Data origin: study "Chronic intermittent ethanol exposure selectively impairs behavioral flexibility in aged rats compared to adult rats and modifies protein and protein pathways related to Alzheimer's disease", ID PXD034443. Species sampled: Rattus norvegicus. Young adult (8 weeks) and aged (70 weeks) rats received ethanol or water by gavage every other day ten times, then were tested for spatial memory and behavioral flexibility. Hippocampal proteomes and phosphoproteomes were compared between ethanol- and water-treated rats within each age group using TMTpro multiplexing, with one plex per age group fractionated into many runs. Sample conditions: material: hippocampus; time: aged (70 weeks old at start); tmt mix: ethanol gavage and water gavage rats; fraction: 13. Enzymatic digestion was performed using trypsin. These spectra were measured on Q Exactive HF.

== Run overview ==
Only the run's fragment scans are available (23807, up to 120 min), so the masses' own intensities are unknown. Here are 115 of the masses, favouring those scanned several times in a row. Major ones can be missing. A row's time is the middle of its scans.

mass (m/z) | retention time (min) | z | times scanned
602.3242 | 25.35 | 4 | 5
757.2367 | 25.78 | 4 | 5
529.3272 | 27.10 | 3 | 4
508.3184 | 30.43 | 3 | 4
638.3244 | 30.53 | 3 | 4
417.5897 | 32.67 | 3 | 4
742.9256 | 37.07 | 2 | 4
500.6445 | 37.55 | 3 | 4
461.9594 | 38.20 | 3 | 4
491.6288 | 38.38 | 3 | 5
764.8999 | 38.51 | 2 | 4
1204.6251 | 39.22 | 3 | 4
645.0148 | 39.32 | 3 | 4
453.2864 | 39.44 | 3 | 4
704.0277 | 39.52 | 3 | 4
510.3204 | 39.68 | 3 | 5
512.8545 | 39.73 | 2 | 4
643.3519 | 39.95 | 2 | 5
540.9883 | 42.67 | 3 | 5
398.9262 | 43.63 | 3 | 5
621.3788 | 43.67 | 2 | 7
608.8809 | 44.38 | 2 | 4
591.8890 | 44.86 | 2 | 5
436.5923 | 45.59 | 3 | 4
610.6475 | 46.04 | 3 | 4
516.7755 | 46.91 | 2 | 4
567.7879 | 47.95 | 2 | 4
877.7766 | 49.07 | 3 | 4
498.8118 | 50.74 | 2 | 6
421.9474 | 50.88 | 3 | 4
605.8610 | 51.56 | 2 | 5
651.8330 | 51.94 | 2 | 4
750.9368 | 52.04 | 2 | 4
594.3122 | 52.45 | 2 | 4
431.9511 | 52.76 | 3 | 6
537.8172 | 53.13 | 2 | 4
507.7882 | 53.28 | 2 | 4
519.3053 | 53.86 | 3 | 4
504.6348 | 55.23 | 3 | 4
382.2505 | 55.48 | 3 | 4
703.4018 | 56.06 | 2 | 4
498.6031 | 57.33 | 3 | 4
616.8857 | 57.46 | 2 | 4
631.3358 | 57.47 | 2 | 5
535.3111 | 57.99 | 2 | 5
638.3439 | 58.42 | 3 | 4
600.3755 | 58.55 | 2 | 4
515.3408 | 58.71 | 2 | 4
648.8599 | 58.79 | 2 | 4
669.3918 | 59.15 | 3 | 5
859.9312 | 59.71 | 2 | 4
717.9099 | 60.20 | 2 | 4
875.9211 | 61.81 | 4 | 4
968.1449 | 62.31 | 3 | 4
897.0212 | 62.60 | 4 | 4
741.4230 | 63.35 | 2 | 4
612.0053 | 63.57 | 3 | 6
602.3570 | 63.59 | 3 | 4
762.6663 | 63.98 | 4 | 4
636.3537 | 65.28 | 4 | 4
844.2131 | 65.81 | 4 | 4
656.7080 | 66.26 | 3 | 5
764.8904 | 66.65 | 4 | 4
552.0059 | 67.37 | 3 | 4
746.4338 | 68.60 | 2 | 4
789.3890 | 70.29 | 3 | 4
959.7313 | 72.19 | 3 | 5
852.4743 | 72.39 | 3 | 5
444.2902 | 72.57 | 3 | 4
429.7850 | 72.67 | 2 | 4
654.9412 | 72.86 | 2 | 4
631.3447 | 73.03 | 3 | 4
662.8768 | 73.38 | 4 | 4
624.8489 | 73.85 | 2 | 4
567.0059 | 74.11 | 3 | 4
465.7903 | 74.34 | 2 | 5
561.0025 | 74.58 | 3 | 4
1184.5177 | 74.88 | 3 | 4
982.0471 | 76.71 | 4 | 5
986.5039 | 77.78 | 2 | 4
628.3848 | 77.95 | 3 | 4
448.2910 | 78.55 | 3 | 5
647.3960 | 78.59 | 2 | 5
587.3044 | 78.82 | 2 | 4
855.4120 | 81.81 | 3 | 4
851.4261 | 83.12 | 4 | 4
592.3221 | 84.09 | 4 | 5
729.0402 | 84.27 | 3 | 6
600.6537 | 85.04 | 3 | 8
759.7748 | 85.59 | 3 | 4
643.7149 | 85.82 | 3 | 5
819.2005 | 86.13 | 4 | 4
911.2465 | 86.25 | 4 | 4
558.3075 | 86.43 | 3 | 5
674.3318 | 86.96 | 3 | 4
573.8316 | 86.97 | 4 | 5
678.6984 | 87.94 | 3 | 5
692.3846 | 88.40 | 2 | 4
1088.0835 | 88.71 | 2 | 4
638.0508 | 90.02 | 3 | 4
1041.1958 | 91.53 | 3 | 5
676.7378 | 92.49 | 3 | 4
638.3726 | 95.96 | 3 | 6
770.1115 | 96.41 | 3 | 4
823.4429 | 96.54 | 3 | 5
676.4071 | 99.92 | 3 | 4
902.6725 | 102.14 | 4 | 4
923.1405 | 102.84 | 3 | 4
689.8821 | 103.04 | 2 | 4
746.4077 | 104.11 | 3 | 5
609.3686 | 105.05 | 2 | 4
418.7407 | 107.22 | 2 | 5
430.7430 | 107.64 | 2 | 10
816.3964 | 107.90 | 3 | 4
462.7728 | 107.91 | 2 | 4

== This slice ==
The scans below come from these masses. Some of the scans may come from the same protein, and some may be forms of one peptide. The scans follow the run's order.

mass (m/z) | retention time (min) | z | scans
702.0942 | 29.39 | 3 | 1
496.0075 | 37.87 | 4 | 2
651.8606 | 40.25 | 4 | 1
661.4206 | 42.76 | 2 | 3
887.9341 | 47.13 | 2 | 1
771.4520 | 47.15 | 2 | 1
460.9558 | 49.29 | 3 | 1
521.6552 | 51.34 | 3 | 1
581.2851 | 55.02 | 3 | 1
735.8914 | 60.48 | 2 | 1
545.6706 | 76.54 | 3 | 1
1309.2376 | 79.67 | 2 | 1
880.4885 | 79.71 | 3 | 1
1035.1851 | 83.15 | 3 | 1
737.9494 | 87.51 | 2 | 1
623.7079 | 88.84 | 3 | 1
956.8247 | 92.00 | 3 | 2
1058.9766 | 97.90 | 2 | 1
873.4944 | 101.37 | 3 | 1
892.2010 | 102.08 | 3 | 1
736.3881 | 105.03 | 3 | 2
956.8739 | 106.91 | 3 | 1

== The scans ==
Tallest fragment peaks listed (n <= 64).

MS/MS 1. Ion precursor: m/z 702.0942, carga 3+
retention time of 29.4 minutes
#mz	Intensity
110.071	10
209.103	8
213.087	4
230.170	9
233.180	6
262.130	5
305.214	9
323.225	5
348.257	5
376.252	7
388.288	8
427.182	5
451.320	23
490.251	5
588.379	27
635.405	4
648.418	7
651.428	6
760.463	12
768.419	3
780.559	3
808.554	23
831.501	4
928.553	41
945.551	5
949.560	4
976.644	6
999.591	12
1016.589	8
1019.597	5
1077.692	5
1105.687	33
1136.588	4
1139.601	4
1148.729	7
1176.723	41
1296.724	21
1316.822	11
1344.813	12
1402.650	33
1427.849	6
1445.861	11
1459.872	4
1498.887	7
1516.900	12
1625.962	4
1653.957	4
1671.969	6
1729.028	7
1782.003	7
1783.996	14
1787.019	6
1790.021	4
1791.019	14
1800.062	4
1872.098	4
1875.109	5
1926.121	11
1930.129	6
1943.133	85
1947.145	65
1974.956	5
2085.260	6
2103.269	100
Putative IDs:
#1 [TMTpro]-AK[TMTpro]PAEAPATAHK[TMTpro] - confident, 99%
From: a variant or close relative of Dihydrolipoyllysine-residue succinyltransferase component of 2-oxoglutarate dehydrogenase complex, mitochondrial (Dlst, Q01205)
Peak annotations: 110.071: imm(H), 305.214: tag ion, 348.257: a1, 376.252: b1, 451.320: y1, 588.379: y2, 760.463: y4, 780.559: a2, 808.554: b2, 831.501: y5, 928.553: y6, 976.644: b4, 999.591: y7, 1077.692: a5, 1105.687: b5, 1148.729: a6, 1176.723: b6, 1296.724: y10, 1316.822: a8, 1344.813: b8, 1427.849: b9-18, 1445.861: b9, 1498.887: b10-18, 1516.900: b10, 1625.962: a11, 1653.957: b11, 1729.028: y11

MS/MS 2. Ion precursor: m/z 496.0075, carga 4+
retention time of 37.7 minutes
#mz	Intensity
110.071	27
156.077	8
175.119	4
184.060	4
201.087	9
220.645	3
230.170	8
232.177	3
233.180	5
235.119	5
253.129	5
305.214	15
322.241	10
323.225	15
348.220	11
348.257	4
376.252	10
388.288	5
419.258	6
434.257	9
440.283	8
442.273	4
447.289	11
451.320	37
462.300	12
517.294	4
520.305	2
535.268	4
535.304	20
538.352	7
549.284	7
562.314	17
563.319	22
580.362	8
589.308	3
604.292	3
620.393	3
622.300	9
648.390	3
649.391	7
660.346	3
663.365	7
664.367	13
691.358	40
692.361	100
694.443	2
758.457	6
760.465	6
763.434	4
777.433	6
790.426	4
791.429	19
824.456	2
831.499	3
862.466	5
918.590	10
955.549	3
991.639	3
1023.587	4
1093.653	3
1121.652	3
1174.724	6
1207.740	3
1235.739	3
Putative IDs: unidentified

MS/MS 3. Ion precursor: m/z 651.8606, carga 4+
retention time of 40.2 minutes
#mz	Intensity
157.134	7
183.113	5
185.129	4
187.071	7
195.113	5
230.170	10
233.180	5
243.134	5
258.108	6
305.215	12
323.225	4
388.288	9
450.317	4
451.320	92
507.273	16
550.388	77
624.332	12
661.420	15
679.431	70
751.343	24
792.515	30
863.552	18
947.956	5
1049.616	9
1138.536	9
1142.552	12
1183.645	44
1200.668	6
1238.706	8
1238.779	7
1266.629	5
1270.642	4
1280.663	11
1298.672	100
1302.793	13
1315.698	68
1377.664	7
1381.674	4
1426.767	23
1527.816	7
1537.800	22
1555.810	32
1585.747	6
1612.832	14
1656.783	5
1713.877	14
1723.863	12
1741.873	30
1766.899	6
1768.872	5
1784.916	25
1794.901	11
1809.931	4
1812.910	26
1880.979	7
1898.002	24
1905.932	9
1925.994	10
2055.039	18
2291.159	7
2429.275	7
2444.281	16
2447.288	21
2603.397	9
Putative IDs:
#1 [TMTpro]-SNPLYTDM[Oxidation]RLTELAEVK[TMTpro] - leaning, 65%
#2 [TMTpro]-SNPLYTDM[Oxidation]RLTEALEVK[TMTpro] - doubtful, 10%
The peaks leave doubt about the order of one residue pair.
From: Major intrinsically disordered Notch2-binding receptor 1 (Minar1, D3ZJ47), if the peptide is right
Peak annotations (best match): 305.215: tag ion, 451.320: y1, 550.388: y2, 661.420: y3-18, 679.431: y3, 863.552: y5, 1381.674: b9-17, 1612.832: b11, 1713.877: a12, 1723.863: b12-18, 1741.873: b12, 1898.002: a14, 1925.994: b14, 2055.039: b15

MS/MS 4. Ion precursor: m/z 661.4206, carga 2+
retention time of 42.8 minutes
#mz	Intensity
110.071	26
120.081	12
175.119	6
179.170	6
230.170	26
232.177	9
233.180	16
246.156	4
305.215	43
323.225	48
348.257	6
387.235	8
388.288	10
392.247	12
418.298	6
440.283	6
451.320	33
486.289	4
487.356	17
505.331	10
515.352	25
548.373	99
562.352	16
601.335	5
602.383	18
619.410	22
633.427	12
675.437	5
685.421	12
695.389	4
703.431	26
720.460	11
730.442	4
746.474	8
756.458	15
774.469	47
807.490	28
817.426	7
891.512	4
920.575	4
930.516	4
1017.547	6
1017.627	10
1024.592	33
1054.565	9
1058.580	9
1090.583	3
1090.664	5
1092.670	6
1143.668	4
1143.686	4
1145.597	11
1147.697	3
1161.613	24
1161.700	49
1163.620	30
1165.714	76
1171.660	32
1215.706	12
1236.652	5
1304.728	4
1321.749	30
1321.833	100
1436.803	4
Putative IDs:
#1 [TMTpro]-PISTAPK[TMTpro] - confident, 99%
From: BCAS3 microtubule associated cell migration factor (Bcas3, A0A8I6GK77)
Peak annotations: 305.215: tag ion, 451.320: y1, 487.356: a2, 515.352: b2, 548.373: y2, 602.383: b3, 619.410: y3, 675.437: a4, 685.421: b4-18, 703.431: b4, 720.460: y4, 746.474: a5, 756.458: b5-18, 774.469: b5, 807.490: y5, 920.575: y6, 1321.833: p

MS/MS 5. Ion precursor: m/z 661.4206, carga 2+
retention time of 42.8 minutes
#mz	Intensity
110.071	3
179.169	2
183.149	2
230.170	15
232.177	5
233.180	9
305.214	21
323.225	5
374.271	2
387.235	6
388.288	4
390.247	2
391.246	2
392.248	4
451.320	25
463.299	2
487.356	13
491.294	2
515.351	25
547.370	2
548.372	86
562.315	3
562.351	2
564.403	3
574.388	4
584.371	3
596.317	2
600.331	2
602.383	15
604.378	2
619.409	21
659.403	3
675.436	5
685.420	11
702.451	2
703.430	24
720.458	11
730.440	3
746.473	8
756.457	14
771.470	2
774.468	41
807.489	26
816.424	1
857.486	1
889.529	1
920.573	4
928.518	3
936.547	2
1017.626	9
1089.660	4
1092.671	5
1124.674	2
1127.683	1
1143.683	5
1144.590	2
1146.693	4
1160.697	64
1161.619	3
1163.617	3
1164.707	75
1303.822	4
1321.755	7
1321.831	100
Same precursor as scan 4 and at about the same time. Recurring here: scan 4's b4, b5, y1, y2, y3, y4, y5 and y6.
Putative IDs:
#1 [TMTpro]-PISTAPK[TMTpro] - confident, 99%
From: BCAS3 microtubule associated cell migration factor (Bcas3, A0A8I6GK77)
Peak annotations: 305.214: tag ion, 374.271: a1, 451.320: y1, 487.356: a2, 515.351: b2, 548.372: y2, 574.388: a3, 584.371: b3-18, 602.383: b3, 619.409: y3, 675.436: a4, 685.420: b4-18, 702.451: y4-18, 703.430: b4, 720.458: y4, 746.473: a5, 756.457: b5-18, 774.468: b5, 807.489: y5, 920.573: y6, 1321.831: p

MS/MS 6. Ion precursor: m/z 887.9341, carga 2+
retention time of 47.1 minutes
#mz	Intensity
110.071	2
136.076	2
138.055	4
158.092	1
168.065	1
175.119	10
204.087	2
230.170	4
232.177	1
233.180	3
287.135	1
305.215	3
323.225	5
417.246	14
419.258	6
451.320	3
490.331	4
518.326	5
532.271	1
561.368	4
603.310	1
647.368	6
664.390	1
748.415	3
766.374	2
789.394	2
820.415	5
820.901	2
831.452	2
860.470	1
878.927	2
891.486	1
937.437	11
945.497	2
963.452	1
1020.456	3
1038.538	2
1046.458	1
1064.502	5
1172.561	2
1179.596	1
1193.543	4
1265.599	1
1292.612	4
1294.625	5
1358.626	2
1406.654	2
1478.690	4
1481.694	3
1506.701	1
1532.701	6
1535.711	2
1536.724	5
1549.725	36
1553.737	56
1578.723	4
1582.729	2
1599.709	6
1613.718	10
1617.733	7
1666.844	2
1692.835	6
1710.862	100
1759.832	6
Putative IDs:
#1 [TMTpro]-NVETM[Oxidation]NYADIER - confident, 99%
From: Dihydrolipoyllysine-residue succinyltransferase component of 2-oxoglutarate dehydrogenase complex, mitochondrial (Dlst, Q01205)
Peak annotations: 136.076: imm(Y), 158.092: y1-17, 175.119: y1, 287.135: y2-17, 305.215: tag ion, 417.246: y3, 419.258: b1, 490.331: a2, 518.326: b2, 532.271: y4, 603.310: y5, 647.368: b3, 748.415: b4, 766.374: y6, 831.452: b5-64, 878.927: p-18^2+, 945.497: b6-64, 963.452: y8-64, 1064.502: y9-64, 1172.561: b7, 1179.596: b8-64, 1193.543: y10-64, 1292.612: y11-64, 1294.625: b9-64, 1358.626: b9, 1582.729: b11-18

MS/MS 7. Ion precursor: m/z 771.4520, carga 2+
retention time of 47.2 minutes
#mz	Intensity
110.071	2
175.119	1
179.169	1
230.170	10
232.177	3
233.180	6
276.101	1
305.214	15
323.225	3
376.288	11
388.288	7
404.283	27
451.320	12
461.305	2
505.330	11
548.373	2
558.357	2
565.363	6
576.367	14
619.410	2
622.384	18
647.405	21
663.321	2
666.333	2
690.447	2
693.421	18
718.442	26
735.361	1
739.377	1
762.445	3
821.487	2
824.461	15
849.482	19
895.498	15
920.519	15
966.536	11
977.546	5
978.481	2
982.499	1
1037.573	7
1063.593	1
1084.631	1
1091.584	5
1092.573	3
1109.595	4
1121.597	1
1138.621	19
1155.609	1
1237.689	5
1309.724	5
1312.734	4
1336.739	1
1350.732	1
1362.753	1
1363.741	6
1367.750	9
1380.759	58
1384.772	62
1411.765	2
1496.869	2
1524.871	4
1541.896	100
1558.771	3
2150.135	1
Putative IDs:
#1 [TMTpro]-VTAAAMAGNK[TMTpro] - confident, 99%
From: Nucleoprotein TPR (Tpr, F1MA98)
Peak annotations: 305.214: tag ion, 376.288: a1, 404.283: b1, 451.320: y1, 505.330: b2, 548.373: a3, 558.357: b3-18, 565.363: y2, 576.367: b3, 619.410: a4, 622.384: y3, 647.405: b4, 690.447: a5, 693.421: y4, 718.442: b5, 762.445: p-18^2+, 821.487: a6, 824.461: y5, 849.482: b6, 895.498: y6, 920.519: b7, 966.536: y7, 977.546: b8, 1037.573: y8, 1063.593: a9, 1091.584: b9, 1121.597: y9-17, 1138.621: y9, 1541.896: p

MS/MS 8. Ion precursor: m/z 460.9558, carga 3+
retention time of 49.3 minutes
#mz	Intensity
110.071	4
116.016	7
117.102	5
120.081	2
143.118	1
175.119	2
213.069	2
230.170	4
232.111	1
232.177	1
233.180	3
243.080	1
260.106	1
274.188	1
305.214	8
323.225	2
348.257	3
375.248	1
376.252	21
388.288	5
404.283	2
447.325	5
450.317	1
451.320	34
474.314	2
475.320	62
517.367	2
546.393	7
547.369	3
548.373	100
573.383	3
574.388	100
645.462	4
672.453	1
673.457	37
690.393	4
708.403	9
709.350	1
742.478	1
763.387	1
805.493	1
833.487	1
Putative IDs:
#1 [TMTpro]-AVVVC[Carbamidomethyl]PK[TMTpro] - confident, 99%
From: Heterogeneous nuclear ribonucleoprotein U (Hnrnpu, Q6IMY8)
Peak annotations: 232.111: internal-VC[Carbamidomethyl]-28, 260.106: internal-VC[Carbamidomethyl], 305.214: tag ion, 348.257: a1, 376.252: b1, 447.325: a2, 451.320: y1, 475.320: b2, 546.393: a3, 548.373: y2, 574.388: b3, 645.462: a4, 673.457: b4, 690.393: y3-18, 708.403: y3, 805.493: a5, 833.487: b5

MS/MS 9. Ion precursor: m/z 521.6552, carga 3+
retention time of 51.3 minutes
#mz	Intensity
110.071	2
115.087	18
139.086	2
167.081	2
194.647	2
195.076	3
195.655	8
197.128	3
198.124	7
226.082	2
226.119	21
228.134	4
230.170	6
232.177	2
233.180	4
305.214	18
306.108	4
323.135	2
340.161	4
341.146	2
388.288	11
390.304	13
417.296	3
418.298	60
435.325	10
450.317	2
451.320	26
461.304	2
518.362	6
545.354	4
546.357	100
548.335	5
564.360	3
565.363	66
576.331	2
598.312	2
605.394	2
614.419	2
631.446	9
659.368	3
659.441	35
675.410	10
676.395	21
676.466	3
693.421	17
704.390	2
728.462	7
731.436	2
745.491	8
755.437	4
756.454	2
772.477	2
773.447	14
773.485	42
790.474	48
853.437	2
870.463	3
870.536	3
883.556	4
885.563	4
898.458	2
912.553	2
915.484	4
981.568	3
Putative IDs:
#1 [TMTpro]-IQINPQNK[TMTpro] - confident, 99%
From: Dolichyl-diphosphooligosaccharide--protein glycosyltransferase subunit DAD1 (Dad1, P61805)
Peak annotations: 198.124: internal-PQ-28, 226.119: internal-PQ, 228.134: internal-IN, 305.214: tag ion, 340.161: internal-NPQ, 390.304: a1, 418.298: b1, 451.320: y1, 518.362: a2, 546.357: b2, 548.335: y2-17, 565.363: y2, 631.446: a3, 659.441: b3, 675.410: y3-18, 676.395: y3-17, 693.421: y3, 745.491: a4, 756.454: b4-17, 773.447: y4-17, 773.485: b4, 790.474: y4, 870.536: b5, 981.568: b6-17

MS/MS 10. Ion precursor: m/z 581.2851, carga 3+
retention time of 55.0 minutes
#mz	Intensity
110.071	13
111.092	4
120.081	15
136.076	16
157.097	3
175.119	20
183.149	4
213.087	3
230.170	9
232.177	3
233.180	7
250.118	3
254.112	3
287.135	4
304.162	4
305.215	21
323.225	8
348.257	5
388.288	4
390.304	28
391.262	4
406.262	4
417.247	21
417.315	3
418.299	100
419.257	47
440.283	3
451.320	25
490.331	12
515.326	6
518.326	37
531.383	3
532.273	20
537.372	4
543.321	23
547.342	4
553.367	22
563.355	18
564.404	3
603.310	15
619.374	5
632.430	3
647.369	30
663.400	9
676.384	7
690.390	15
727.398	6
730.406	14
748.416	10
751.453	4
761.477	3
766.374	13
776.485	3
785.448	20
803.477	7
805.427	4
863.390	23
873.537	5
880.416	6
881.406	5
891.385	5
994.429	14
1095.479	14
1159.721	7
Compared with scan 6, this peptide measures about 33.02 Da lighter. Shared peaks include that scan's b2, b3, b4, y1, y3, y4, y5 and y6.
Putative IDs:
#1 [TMTpro]-NVETMN[Ammonia-loss]YADIER - leaning, 70%
From: Dihydrolipoyllysine-residue succinyltransferase component of 2-oxoglutarate dehydrogenase complex, mitochondrial (Dlst, Q01205), if the peptide is right
Peak annotations: 136.076: imm(Y), 175.119: y1, 287.135: y2-17, 304.162: y2, 305.215: tag ion, 391.262: a1, 417.247: y3, 419.257: b1, 490.331: a2, 518.326: b2, 532.273: y4, 603.310: y5, 619.374: a3, 647.369: b3, 730.406: b4-18, 748.416: b4, 766.374: y6, 863.390: y7, 994.429: y8, 1095.479: y9

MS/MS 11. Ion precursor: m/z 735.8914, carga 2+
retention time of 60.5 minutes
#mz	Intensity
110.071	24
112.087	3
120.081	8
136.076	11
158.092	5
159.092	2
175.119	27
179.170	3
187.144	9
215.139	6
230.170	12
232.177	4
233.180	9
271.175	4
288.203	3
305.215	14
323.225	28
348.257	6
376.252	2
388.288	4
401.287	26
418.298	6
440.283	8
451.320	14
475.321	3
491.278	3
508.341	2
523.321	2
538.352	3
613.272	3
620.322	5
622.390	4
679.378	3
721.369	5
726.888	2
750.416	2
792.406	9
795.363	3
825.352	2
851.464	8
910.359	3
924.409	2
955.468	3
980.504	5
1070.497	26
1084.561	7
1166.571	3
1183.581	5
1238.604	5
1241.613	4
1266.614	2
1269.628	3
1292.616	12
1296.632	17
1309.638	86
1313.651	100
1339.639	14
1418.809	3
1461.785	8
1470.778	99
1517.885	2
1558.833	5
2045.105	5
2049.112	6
Putative IDs:
#1 [TMTpro]-GEETAYDILR - confident, 99%
From: XIAP associated factor 1 (Xaf1, A0ABK0M5E1)
Peak annotations: 112.087: imm(R-17), 136.076: imm(Y), 158.092: y1-17, 175.119: y1, 271.175: y2-17, 288.203: y2, 305.215: tag ion, 401.287: y3, 491.278: b2, 620.322: b3, 679.378: y5, 721.369: b4, 726.888: p-18^2+, 750.416: y6, 792.406: b5, 851.464: y7, 955.468: b6, 980.504: y8, 1070.497: b7, 1183.581: b8, 1470.778: p

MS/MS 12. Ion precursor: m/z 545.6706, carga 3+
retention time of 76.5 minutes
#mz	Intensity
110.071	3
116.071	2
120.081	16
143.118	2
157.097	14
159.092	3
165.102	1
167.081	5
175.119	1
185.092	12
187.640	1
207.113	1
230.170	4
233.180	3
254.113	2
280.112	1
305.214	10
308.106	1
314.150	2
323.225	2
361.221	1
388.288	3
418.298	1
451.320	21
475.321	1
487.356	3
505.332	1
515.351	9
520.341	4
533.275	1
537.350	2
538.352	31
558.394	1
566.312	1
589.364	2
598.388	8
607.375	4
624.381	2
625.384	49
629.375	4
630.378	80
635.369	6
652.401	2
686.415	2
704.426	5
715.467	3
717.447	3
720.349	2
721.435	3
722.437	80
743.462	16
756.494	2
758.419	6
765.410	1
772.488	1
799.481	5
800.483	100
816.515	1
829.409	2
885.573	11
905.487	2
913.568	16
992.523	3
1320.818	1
Putative IDs:
#1 [TMTpro]-PLDIGLPSSK[TMTpro] - confident, 99%
From: Glutamate receptor ionotropic, NMDA 2B (Grin2b, Q00960)
Peak annotations: 157.097: internal-PS-28, 167.081: internal-PS-18, 185.092: internal-PS, 305.214: tag ion, 451.320: y1, 487.356: a2, 515.351: b2, 520.341: y2-18, 538.352: y2, 607.375: y3-18, 625.384: y3, 630.378: b3, 704.426: y4-18, 715.467: a4, 722.437: y4, 743.462: b4, 772.488: a5, 800.483: b5, 885.573: a6, 913.568: b6

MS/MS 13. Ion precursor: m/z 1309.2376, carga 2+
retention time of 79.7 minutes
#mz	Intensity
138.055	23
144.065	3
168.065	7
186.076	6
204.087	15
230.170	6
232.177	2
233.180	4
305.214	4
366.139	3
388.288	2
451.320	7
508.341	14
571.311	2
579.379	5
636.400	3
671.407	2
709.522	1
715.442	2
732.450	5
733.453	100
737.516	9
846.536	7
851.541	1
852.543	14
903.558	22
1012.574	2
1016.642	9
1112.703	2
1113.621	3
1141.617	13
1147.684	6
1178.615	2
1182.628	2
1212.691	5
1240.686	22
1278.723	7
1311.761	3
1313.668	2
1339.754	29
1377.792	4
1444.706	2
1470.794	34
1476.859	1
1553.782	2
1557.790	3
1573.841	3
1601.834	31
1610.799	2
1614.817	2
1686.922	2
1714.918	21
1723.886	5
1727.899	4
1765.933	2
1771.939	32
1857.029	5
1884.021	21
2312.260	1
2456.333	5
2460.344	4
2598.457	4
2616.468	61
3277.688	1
Putative IDs:
#1 [TMTpro]-K[TMTpro]DC[Carbamidomethyl]EVVMMIGLPGAGK[TMTpro] - confident, 99%
From: Heterogeneous nuclear ribonucleoprotein U (Hnrnpu, Q6IMY8)
Peak annotations: 305.214: tag ion, 451.320: y1, 508.341: y2, 579.379: y3, 636.400: y4, 709.522: a1, 733.453: y5, 737.516: b1, 846.536: y6, 852.543: b2, 903.558: y7, 1012.574: b3, 1016.642: y8, 1113.621: a4, 1141.617: b4, 1147.684: y9, 1212.691: a5, 1240.686: b5, 1278.723: y10, 1311.761: a6, 1339.754: b6, 1377.792: y11, 1470.794: b7, 1476.859: y12, 1573.841: a8, 1601.834: b8, 1686.922: a9, 1714.918: b9, 1765.933: y14, 1771.939: b10

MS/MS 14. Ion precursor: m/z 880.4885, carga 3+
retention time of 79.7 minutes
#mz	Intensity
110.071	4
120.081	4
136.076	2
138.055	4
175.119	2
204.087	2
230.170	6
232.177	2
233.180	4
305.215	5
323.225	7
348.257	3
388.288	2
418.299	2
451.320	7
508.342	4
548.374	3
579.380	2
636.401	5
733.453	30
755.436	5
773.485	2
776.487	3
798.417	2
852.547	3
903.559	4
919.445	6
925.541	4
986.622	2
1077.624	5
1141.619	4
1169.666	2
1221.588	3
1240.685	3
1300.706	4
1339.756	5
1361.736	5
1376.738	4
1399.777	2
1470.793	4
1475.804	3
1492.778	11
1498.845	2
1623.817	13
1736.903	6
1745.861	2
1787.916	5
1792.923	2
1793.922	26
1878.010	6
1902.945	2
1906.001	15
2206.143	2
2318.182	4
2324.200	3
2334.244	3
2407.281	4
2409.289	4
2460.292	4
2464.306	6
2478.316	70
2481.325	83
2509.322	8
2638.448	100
Putative IDs: no peptide assigned

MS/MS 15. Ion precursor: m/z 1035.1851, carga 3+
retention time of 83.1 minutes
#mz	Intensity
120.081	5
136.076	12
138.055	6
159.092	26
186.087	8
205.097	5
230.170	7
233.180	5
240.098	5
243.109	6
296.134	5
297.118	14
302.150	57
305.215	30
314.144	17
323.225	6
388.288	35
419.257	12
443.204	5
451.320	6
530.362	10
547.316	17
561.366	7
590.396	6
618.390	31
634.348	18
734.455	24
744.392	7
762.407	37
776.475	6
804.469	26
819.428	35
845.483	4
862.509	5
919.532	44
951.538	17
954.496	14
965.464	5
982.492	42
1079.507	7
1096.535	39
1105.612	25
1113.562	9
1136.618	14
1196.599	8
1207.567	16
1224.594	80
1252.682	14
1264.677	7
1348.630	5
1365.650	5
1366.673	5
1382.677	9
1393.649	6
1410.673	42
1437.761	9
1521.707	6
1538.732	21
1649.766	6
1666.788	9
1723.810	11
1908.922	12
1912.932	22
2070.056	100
Putative IDs:
#1 [TMTpro]-NQSQGYNQWQQGQFWGQK[TMTpro]PW - confident, 99%
From: Heterogeneous nuclear ribonucleoprotein U (Hnrnpu, Q6IMY8)
Peak annotations: 120.081: imm(F), 136.076: imm(Y), 159.092: imm(W), 186.087: internal-QG, 205.097: y1, 243.109: internal-NQ, 302.150: y2, 305.215: tag ion, 314.144: internal-QQG, 419.257: b1, 443.204: internal-QWQ, 530.362: internal-K[TMTpro]P, 547.316: b2, 561.366: internal-QK[TMTpro], 618.390: internal-GQK[TMTpro], 634.348: b3, 734.455: y3, 744.392: b4-18, 762.407: b4, 804.469: internal-WGQK[TMTpro], 819.428: b5, 845.483: y4-17, 862.509: y4, 919.532: y5, 954.496: a6, 965.464: b6-17, 982.492: b6, 1079.507: b7-17, 1096.535: b7, 1105.612: y6, 1196.599: a8, 1207.567: b8-17, 1224.594: b8, 1252.682: y7, 1382.677: a9, 1393.649: b9-17, 1410.673: b9, 1437.761: y9, 1521.707: b10-17, 1538.732: b10, 1649.766: b11-17, 1666.788: b11, 1723.810: b12

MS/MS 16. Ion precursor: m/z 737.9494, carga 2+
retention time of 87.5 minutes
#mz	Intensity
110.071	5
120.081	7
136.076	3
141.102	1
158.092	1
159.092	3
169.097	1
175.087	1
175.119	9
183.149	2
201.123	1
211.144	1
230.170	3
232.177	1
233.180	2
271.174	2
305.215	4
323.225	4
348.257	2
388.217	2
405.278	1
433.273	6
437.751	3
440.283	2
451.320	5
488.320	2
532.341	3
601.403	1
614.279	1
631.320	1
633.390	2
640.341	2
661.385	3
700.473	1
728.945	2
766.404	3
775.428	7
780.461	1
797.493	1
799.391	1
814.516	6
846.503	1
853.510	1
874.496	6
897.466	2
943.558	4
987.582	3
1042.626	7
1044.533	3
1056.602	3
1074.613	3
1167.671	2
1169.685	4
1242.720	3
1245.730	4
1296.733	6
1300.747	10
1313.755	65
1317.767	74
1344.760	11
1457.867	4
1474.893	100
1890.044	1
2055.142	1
Putative IDs:
#1 [TMTpro]-QVENVLSLLR - confident, 99%
From: Adenine nucleotide translocase lysine methyltransferase (Antkmt, A6HD52)
Peak annotations: 158.092: y1-17, 175.119: y1, 271.174: y2-17, 305.215: tag ion, 405.278: a1, 433.273: b1, 488.320: y4, 532.341: b2, 601.403: y5, 633.390: a3, 661.385: b3, 700.473: y6, 728.945: p-18^2+, 775.428: b4, 797.493: y7-17, 814.516: y7, 846.503: a5, 874.496: b5, 943.558: y8, 987.582: b6, 1042.626: y9, 1056.602: b7-18, 1074.613: b7, 1169.685: b8-18, 1474.893: p

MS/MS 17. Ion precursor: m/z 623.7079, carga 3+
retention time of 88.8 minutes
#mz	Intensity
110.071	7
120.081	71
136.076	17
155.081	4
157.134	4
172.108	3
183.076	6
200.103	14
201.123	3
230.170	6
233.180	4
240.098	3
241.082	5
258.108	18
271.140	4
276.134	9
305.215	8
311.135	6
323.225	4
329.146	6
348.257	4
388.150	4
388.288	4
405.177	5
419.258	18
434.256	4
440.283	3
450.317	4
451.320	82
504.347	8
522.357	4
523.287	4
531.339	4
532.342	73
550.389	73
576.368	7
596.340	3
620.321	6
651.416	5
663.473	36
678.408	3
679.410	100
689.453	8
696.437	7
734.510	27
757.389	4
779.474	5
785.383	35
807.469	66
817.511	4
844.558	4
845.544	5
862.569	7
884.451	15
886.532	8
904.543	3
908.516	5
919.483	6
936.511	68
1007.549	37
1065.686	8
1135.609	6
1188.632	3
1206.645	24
Putative IDs:
#1 [TMTpro]-NIFQEAQALVK[TMTpro] - confident, 99%
From: BAG family molecular chaperone regulator 5 (Bag5, Q5QJC9)
Peak annotations: 120.081: imm(F), 172.108: internal-AQ-28, 200.103: internal-AQ, 240.098: internal-QE-18, 258.108: internal-QE, 271.140: internal-AQA, 276.134: internal-FQ, 305.215: tag ion, 311.135: internal-QEA-18, 329.146: internal-QEA, 405.177: internal-FQE, 419.258: b1, 451.320: y1, 504.347: a2, 532.342: b2, 550.389: y2, 651.416: a3, 663.473: y3, 679.410: b3, 734.510: y4, 779.474: a4, 807.469: b4, 845.544: y5-17, 862.569: y5, 908.516: a5, 919.483: b5-17, 936.511: b5, 1007.549: b6, 1135.609: b7, 1188.632: b8-18, 1206.645: b8

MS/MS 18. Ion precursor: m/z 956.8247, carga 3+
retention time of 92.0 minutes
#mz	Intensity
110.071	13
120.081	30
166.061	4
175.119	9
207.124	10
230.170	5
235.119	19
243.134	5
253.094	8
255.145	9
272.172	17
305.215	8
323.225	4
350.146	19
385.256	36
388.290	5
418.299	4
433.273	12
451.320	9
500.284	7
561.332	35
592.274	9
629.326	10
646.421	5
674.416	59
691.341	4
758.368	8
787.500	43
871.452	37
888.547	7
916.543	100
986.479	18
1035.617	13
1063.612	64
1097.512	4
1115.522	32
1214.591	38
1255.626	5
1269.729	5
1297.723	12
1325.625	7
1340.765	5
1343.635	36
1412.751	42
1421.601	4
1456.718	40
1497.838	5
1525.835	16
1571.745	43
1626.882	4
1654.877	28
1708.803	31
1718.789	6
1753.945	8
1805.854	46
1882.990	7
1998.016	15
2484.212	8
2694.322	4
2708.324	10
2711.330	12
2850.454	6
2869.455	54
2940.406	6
Putative IDs:
#1 [TMTpro]-QQLLEFPHDLEVEDLEEDIPR - confident, 99%
From: Zinc finger protein neuro-d4 (Dpf1, P56163)
Peak annotations: 110.071: imm(H), 120.081: imm(F), 175.119: y1, 207.124: internal-PH-28, 235.119: internal-PH, 243.134: internal-LE, 253.094: internal-HD, 255.145: y2-17, 272.172: y2, 305.215: tag ion, 350.146: internal-PHD, 385.256: y3, 433.273: b1, 500.284: y4, 561.332: b2, 592.274: internal-PHDLE, 629.326: y5, 646.421: a3, 674.416: b3, 691.341: internal-PHDLEV, 758.368: y6, 787.500: b4, 871.452: y7, 888.547: a5, 916.543: b5, 986.479: y8, 1035.617: a6, 1063.612: b6, 1097.512: y9-18, 1115.522: y9, 1214.591: y10, 1269.729: a8, 1297.723: b8, 1325.625: y11-18, 1343.635: y11, 1412.751: b9, 1456.718: y12, 1497.838: a10, 1525.835: b10, 1571.745: y13, 1626.882: a11, 1654.877: b11, 1708.803: y14, 1753.945: b12, 1805.854: y15, 1882.990: b13, 1998.016: b14, 2484.212: b18

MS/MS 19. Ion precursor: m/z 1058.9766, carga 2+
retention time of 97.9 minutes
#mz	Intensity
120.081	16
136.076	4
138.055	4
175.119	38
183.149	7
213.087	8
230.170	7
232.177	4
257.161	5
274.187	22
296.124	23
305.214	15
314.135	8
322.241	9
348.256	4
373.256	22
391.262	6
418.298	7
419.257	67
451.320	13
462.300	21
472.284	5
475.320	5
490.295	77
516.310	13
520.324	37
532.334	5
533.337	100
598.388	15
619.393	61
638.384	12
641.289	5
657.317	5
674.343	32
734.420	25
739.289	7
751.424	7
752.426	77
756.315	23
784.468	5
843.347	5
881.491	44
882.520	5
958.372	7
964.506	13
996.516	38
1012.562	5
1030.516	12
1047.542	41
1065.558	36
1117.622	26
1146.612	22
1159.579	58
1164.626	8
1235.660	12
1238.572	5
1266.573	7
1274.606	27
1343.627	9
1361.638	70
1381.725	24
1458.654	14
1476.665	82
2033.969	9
Putative IDs:
#1 [TMTpro]-NAC[Trioxidation]DSDYDFDVFVVR - fairly confident, 90%
From: NADH dehydrogenase [ubiquinone] flavoprotein 1, mitochondrial (Ndufv1, A0A8I6ALF5)
Peak annotations: 120.081: imm(F), 136.076: imm(Y), 175.119: y1, 257.161: y2-17, 274.187: y2, 305.214: tag ion, 373.256: y3, 391.262: a1, 419.257: b1, 462.300: a2, 472.284: b2-18, 490.295: b2, 520.324: y4, 619.393: y5, 641.289: b3, 734.420: y6, 739.289: b4-17, 756.315: b4, 843.347: b5, 881.491: y7, 958.372: b6, 996.516: y8, 1159.579: y9, 1274.606: y10, 1343.627: y11-18, 1361.638: y11, 1458.654: y12-18, 1476.665: y12

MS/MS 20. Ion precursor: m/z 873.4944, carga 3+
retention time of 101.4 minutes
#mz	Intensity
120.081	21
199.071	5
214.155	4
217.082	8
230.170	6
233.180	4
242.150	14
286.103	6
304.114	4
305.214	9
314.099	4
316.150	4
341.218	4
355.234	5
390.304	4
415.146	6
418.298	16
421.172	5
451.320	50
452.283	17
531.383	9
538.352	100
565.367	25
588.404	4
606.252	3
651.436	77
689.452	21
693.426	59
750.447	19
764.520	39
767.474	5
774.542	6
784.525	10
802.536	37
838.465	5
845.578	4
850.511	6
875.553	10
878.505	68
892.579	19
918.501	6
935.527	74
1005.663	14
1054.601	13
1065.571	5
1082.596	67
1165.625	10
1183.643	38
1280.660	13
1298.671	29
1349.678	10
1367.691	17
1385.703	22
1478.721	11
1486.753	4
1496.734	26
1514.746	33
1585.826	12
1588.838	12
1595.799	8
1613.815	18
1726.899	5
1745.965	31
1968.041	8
Putative IDs:
#1 [TMTpro]-FLQGQGFTDSEVLQLLSK[TMTpro] - confident, 99%
From: Transcription termination factor 2, mitochondrial (Mterf2, Q5XIE2)
Peak annotations: 120.081: imm(F), 199.071: internal-TD-18, 214.155: internal-LQ-28, 217.082: internal-TD, 242.150: internal-LQ, 286.103: internal-TDS-18, 304.114: internal-TDS, 305.214: tag ion, 316.150: internal-SEV, 341.218: internal-VLQ, 355.234: internal-LQL, 421.172: internal-GFTD, 451.320: y1, 452.283: b1, 538.352: y2, 565.367: b2, 651.436: y3, 693.426: b3, 750.447: b4, 764.520: y4, 850.511: a5, 875.553: y5-17, 878.505: b5, 892.579: y5, 918.501: b6-17, 935.527: b6, 1005.663: y6, 1054.601: a7, 1065.571: b7-17, 1082.596: b7, 1165.625: b8-18, 1183.643: b8, 1280.660: b9-18, 1298.671: b9, 1367.691: b10-18, 1385.703: b10, 1486.753: a11, 1496.734: b11-18, 1514.746: b11, 1585.826: a12, 1595.799: b12-18, 1613.815: b12, 1726.899: b13, 1968.041: b15

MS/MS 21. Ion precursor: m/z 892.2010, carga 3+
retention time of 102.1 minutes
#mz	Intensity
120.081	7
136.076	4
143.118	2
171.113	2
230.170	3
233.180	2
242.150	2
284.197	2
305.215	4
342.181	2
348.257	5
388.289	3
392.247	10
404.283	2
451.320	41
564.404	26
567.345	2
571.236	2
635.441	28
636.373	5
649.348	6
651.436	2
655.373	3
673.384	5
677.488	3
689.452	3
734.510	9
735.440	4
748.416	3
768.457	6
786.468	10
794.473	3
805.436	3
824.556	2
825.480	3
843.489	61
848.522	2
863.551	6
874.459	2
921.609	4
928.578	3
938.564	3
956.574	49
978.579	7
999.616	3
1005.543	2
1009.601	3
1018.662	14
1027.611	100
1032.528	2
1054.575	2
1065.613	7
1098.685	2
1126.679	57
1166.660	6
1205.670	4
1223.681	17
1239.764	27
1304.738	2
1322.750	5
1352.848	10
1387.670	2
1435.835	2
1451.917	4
Putative IDs:
#1 [TMTpro]-SPPSIGIAVILVGTSDEVAIK[TMTpro] - confident, 99%
From: Glutamate receptor ionotropic, NMDA 2B (Grin2b, Q00960)
Peak annotations: 143.118: internal-IG-28, 171.113: internal-IG, 242.150: internal-GIA, 284.197: internal-IGI, 305.215: tag ion, 392.247: b1, 451.320: y1, 564.404: y2, 635.441: y3, 655.373: b4-18, 673.384: b4, 734.510: y4, 768.457: b5-18, 786.468: b5, 825.480: b6-18, 843.489: b6, 863.551: y5, 928.578: a7, 938.564: b7-18, 956.574: b7, 978.579: y6, 999.616: a8, 1009.601: b8-18, 1027.611: b8, 1065.613: y7, 1098.685: a9, 1126.679: b9, 1166.660: y8, 1205.670: y9-18, 1223.681: y9, 1239.764: b10, 1304.738: y10-18, 1322.750: y10, 1352.848: b11, 1435.835: y11, 1451.917: b12

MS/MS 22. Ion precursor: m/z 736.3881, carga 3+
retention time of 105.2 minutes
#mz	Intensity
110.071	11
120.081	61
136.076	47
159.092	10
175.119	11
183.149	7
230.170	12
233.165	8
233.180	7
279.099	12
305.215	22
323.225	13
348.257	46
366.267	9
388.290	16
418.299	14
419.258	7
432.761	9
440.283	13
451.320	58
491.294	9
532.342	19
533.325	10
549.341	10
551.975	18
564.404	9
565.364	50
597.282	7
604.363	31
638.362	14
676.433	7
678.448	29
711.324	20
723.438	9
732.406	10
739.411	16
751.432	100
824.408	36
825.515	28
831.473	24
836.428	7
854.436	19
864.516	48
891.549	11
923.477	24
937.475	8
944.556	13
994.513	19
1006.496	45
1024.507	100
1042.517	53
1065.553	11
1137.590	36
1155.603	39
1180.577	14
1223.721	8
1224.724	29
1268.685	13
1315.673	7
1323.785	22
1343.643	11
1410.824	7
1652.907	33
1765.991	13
Putative IDs:
#1 [TMTpro]-LDAFIYDAAVLNYMAGR - confident, 99%
From: Glutamate receptor ionotropic, NMDA 2B (Grin2b, Q00960)
Peak annotations: 120.081: imm(F), 136.076: imm(Y), 175.119: y1, 305.215: tag ion, 418.299: b1, 533.325: b2, 597.282: y5, 604.363: b3, 711.324: y6, 723.438: a4, 751.432: b4, 824.408: y7, 864.516: b5, 923.477: y8, 994.513: y9, 1065.553: y10, 1180.577: y11, 1343.643: y12

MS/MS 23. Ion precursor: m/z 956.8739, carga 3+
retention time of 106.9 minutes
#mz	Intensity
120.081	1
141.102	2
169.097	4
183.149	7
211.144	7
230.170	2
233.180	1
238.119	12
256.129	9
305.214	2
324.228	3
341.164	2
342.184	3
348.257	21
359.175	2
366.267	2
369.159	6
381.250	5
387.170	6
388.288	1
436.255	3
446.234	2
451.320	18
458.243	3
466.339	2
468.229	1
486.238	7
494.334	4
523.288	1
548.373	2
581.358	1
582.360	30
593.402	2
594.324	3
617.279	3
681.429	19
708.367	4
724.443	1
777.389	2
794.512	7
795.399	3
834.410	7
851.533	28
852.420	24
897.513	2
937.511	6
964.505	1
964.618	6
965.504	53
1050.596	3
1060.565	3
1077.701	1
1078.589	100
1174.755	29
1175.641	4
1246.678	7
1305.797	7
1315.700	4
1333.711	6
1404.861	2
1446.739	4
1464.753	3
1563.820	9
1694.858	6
Putative IDs:
#1 [TMTpro]-MSANSGLLPASMVMPLLGLVMK[TMTpro] - confident, 99%
From: dolichol kinase (Dolk, D3ZLM6)
Peak annotations: 141.102: internal-PA-28, 169.097: internal-PA, 183.149: internal-LP-28, 211.144: internal-LP, 238.119: internal-PAS-18, 256.129: internal-PAS, 305.214: tag ion, 324.228: internal-LLP, 342.184: internal-MPL, 381.250: internal-GLLP, 387.170: internal-PASM, 436.255: b1, 451.320: y1, 486.238: internal-PASMV, 494.334: internal-PLLGL, 523.288: b2, 582.360: y2, 593.402: internal-PLLGLV, 594.324: b3, 617.279: internal-PASMVM, 681.429: y3, 708.367: b4, 777.389: b5-18, 794.512: y4, 795.399: b5, 834.410: b6-18, 851.533: y5, 852.420: b6, 937.511: a7, 964.618: y6, 965.504: b7, 1050.596: a8, 1077.701: y7, 1078.589: b8, 1174.755: y8, 1175.641: b9, 1246.678: b10, 1305.797: y9, 1315.700: b11-18, 1333.711: b11, 1404.861: y10, 1446.739: b12-18, 1464.753: b12, 1563.820: b13, 1694.858: b14

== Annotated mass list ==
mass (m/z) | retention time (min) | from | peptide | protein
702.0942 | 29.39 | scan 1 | [TMTpro]-AK[TMTpro]PAEAPATAHK[TMTpro] | a variant or close relative of Dlst
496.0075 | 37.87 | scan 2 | unknown | -
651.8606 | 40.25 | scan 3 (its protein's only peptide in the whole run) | [TMTpro]-SNPLYTDM[Oxidation]RLTELAEVK[TMTpro] (uncertain) | Minar1, if the peptide is right (rests on one peptide)
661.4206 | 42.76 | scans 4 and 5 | [TMTpro]-PISTAPK[TMTpro] | Bcas3
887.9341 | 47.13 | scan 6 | [TMTpro]-NVETM[Oxidation]NYADIER | Dlst
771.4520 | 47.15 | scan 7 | [TMTpro]-VTAAAMAGNK[TMTpro] | Tpr
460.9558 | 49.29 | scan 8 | [TMTpro]-AVVVC[Carbamidomethyl]PK[TMTpro] | Hnrnpu
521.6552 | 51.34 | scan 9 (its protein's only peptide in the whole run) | [TMTpro]-IQINPQNK[TMTpro] | Dad1 (rests on one peptide)
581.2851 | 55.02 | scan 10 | [TMTpro]-NVETMN[Ammonia-loss]YADIER (uncertain) | Dlst, if the peptide is right
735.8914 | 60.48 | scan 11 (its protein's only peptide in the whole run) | [TMTpro]-GEETAYDILR | Xaf1 (rests on one peptide)
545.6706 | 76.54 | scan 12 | [TMTpro]-PLDIGLPSSK[TMTpro] | Grin2b
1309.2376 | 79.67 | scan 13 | [TMTpro]-K[TMTpro]DC[Carbamidomethyl]EVVMMIGLPGAGK[TMTpro] | Hnrnpu
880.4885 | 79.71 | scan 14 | unknown | -
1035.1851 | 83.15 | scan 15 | [TMTpro]-NQSQGYNQWQQGQFWGQK[TMTpro]PW | Hnrnpu
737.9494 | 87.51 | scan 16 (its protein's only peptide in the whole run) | [TMTpro]-QVENVLSLLR | Antkmt (rests on one peptide)
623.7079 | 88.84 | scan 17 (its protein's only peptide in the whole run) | [TMTpro]-NIFQEAQALVK[TMTpro] | Bag5 (rests on one peptide)
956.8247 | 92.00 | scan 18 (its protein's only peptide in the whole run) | [TMTpro]-QQLLEFPHDLEVEDLEEDIPR | Dpf1 (rests on one peptide)
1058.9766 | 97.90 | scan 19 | [TMTpro]-NAC[Trioxidation]DSDYDFDVFVVR | Ndufv1
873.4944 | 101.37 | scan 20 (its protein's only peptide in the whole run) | [TMTpro]-FLQGQGFTDSEVLQLLSK[TMTpro] | Mterf2 (rests on one peptide)
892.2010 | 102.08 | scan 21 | [TMTpro]-SPPSIGIAVILVGTSDEVAIK[TMTpro] | Grin2b
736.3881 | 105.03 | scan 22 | [TMTpro]-LDAFIYDAAVLNYMAGR | Grin2b
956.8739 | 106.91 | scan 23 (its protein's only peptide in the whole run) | [TMTpro]-MSANSGLLPASMVMPLLGLVMK[TMTpro] | Dolk (rests on one peptide)

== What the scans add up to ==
- Scans 1 and 6: 2 peptides of Dihydrolipoyllysine-residue succinyltransferase component of 2-oxoglutarate dehydrogenase complex, mitochondrial (Dlst, Q01205) or of its close relatives. Scan 10 may belong here too.
- Scans 8, 13 and 15: 3 peptides of Heterogeneous nuclear ribonucleoprotein U (Hnrnpu, Q6IMY8). These scans cover residues 469-484, 577-583 and 770-789 of its 798 residues.
- Scans 12, 21 and 22: 3 peptides of Glutamate receptor ionotropic, NMDA 2B (Grin2b, Q00960). These scans cover residues 31-51, 726-742 and 1022-1031 of its 1482 residues.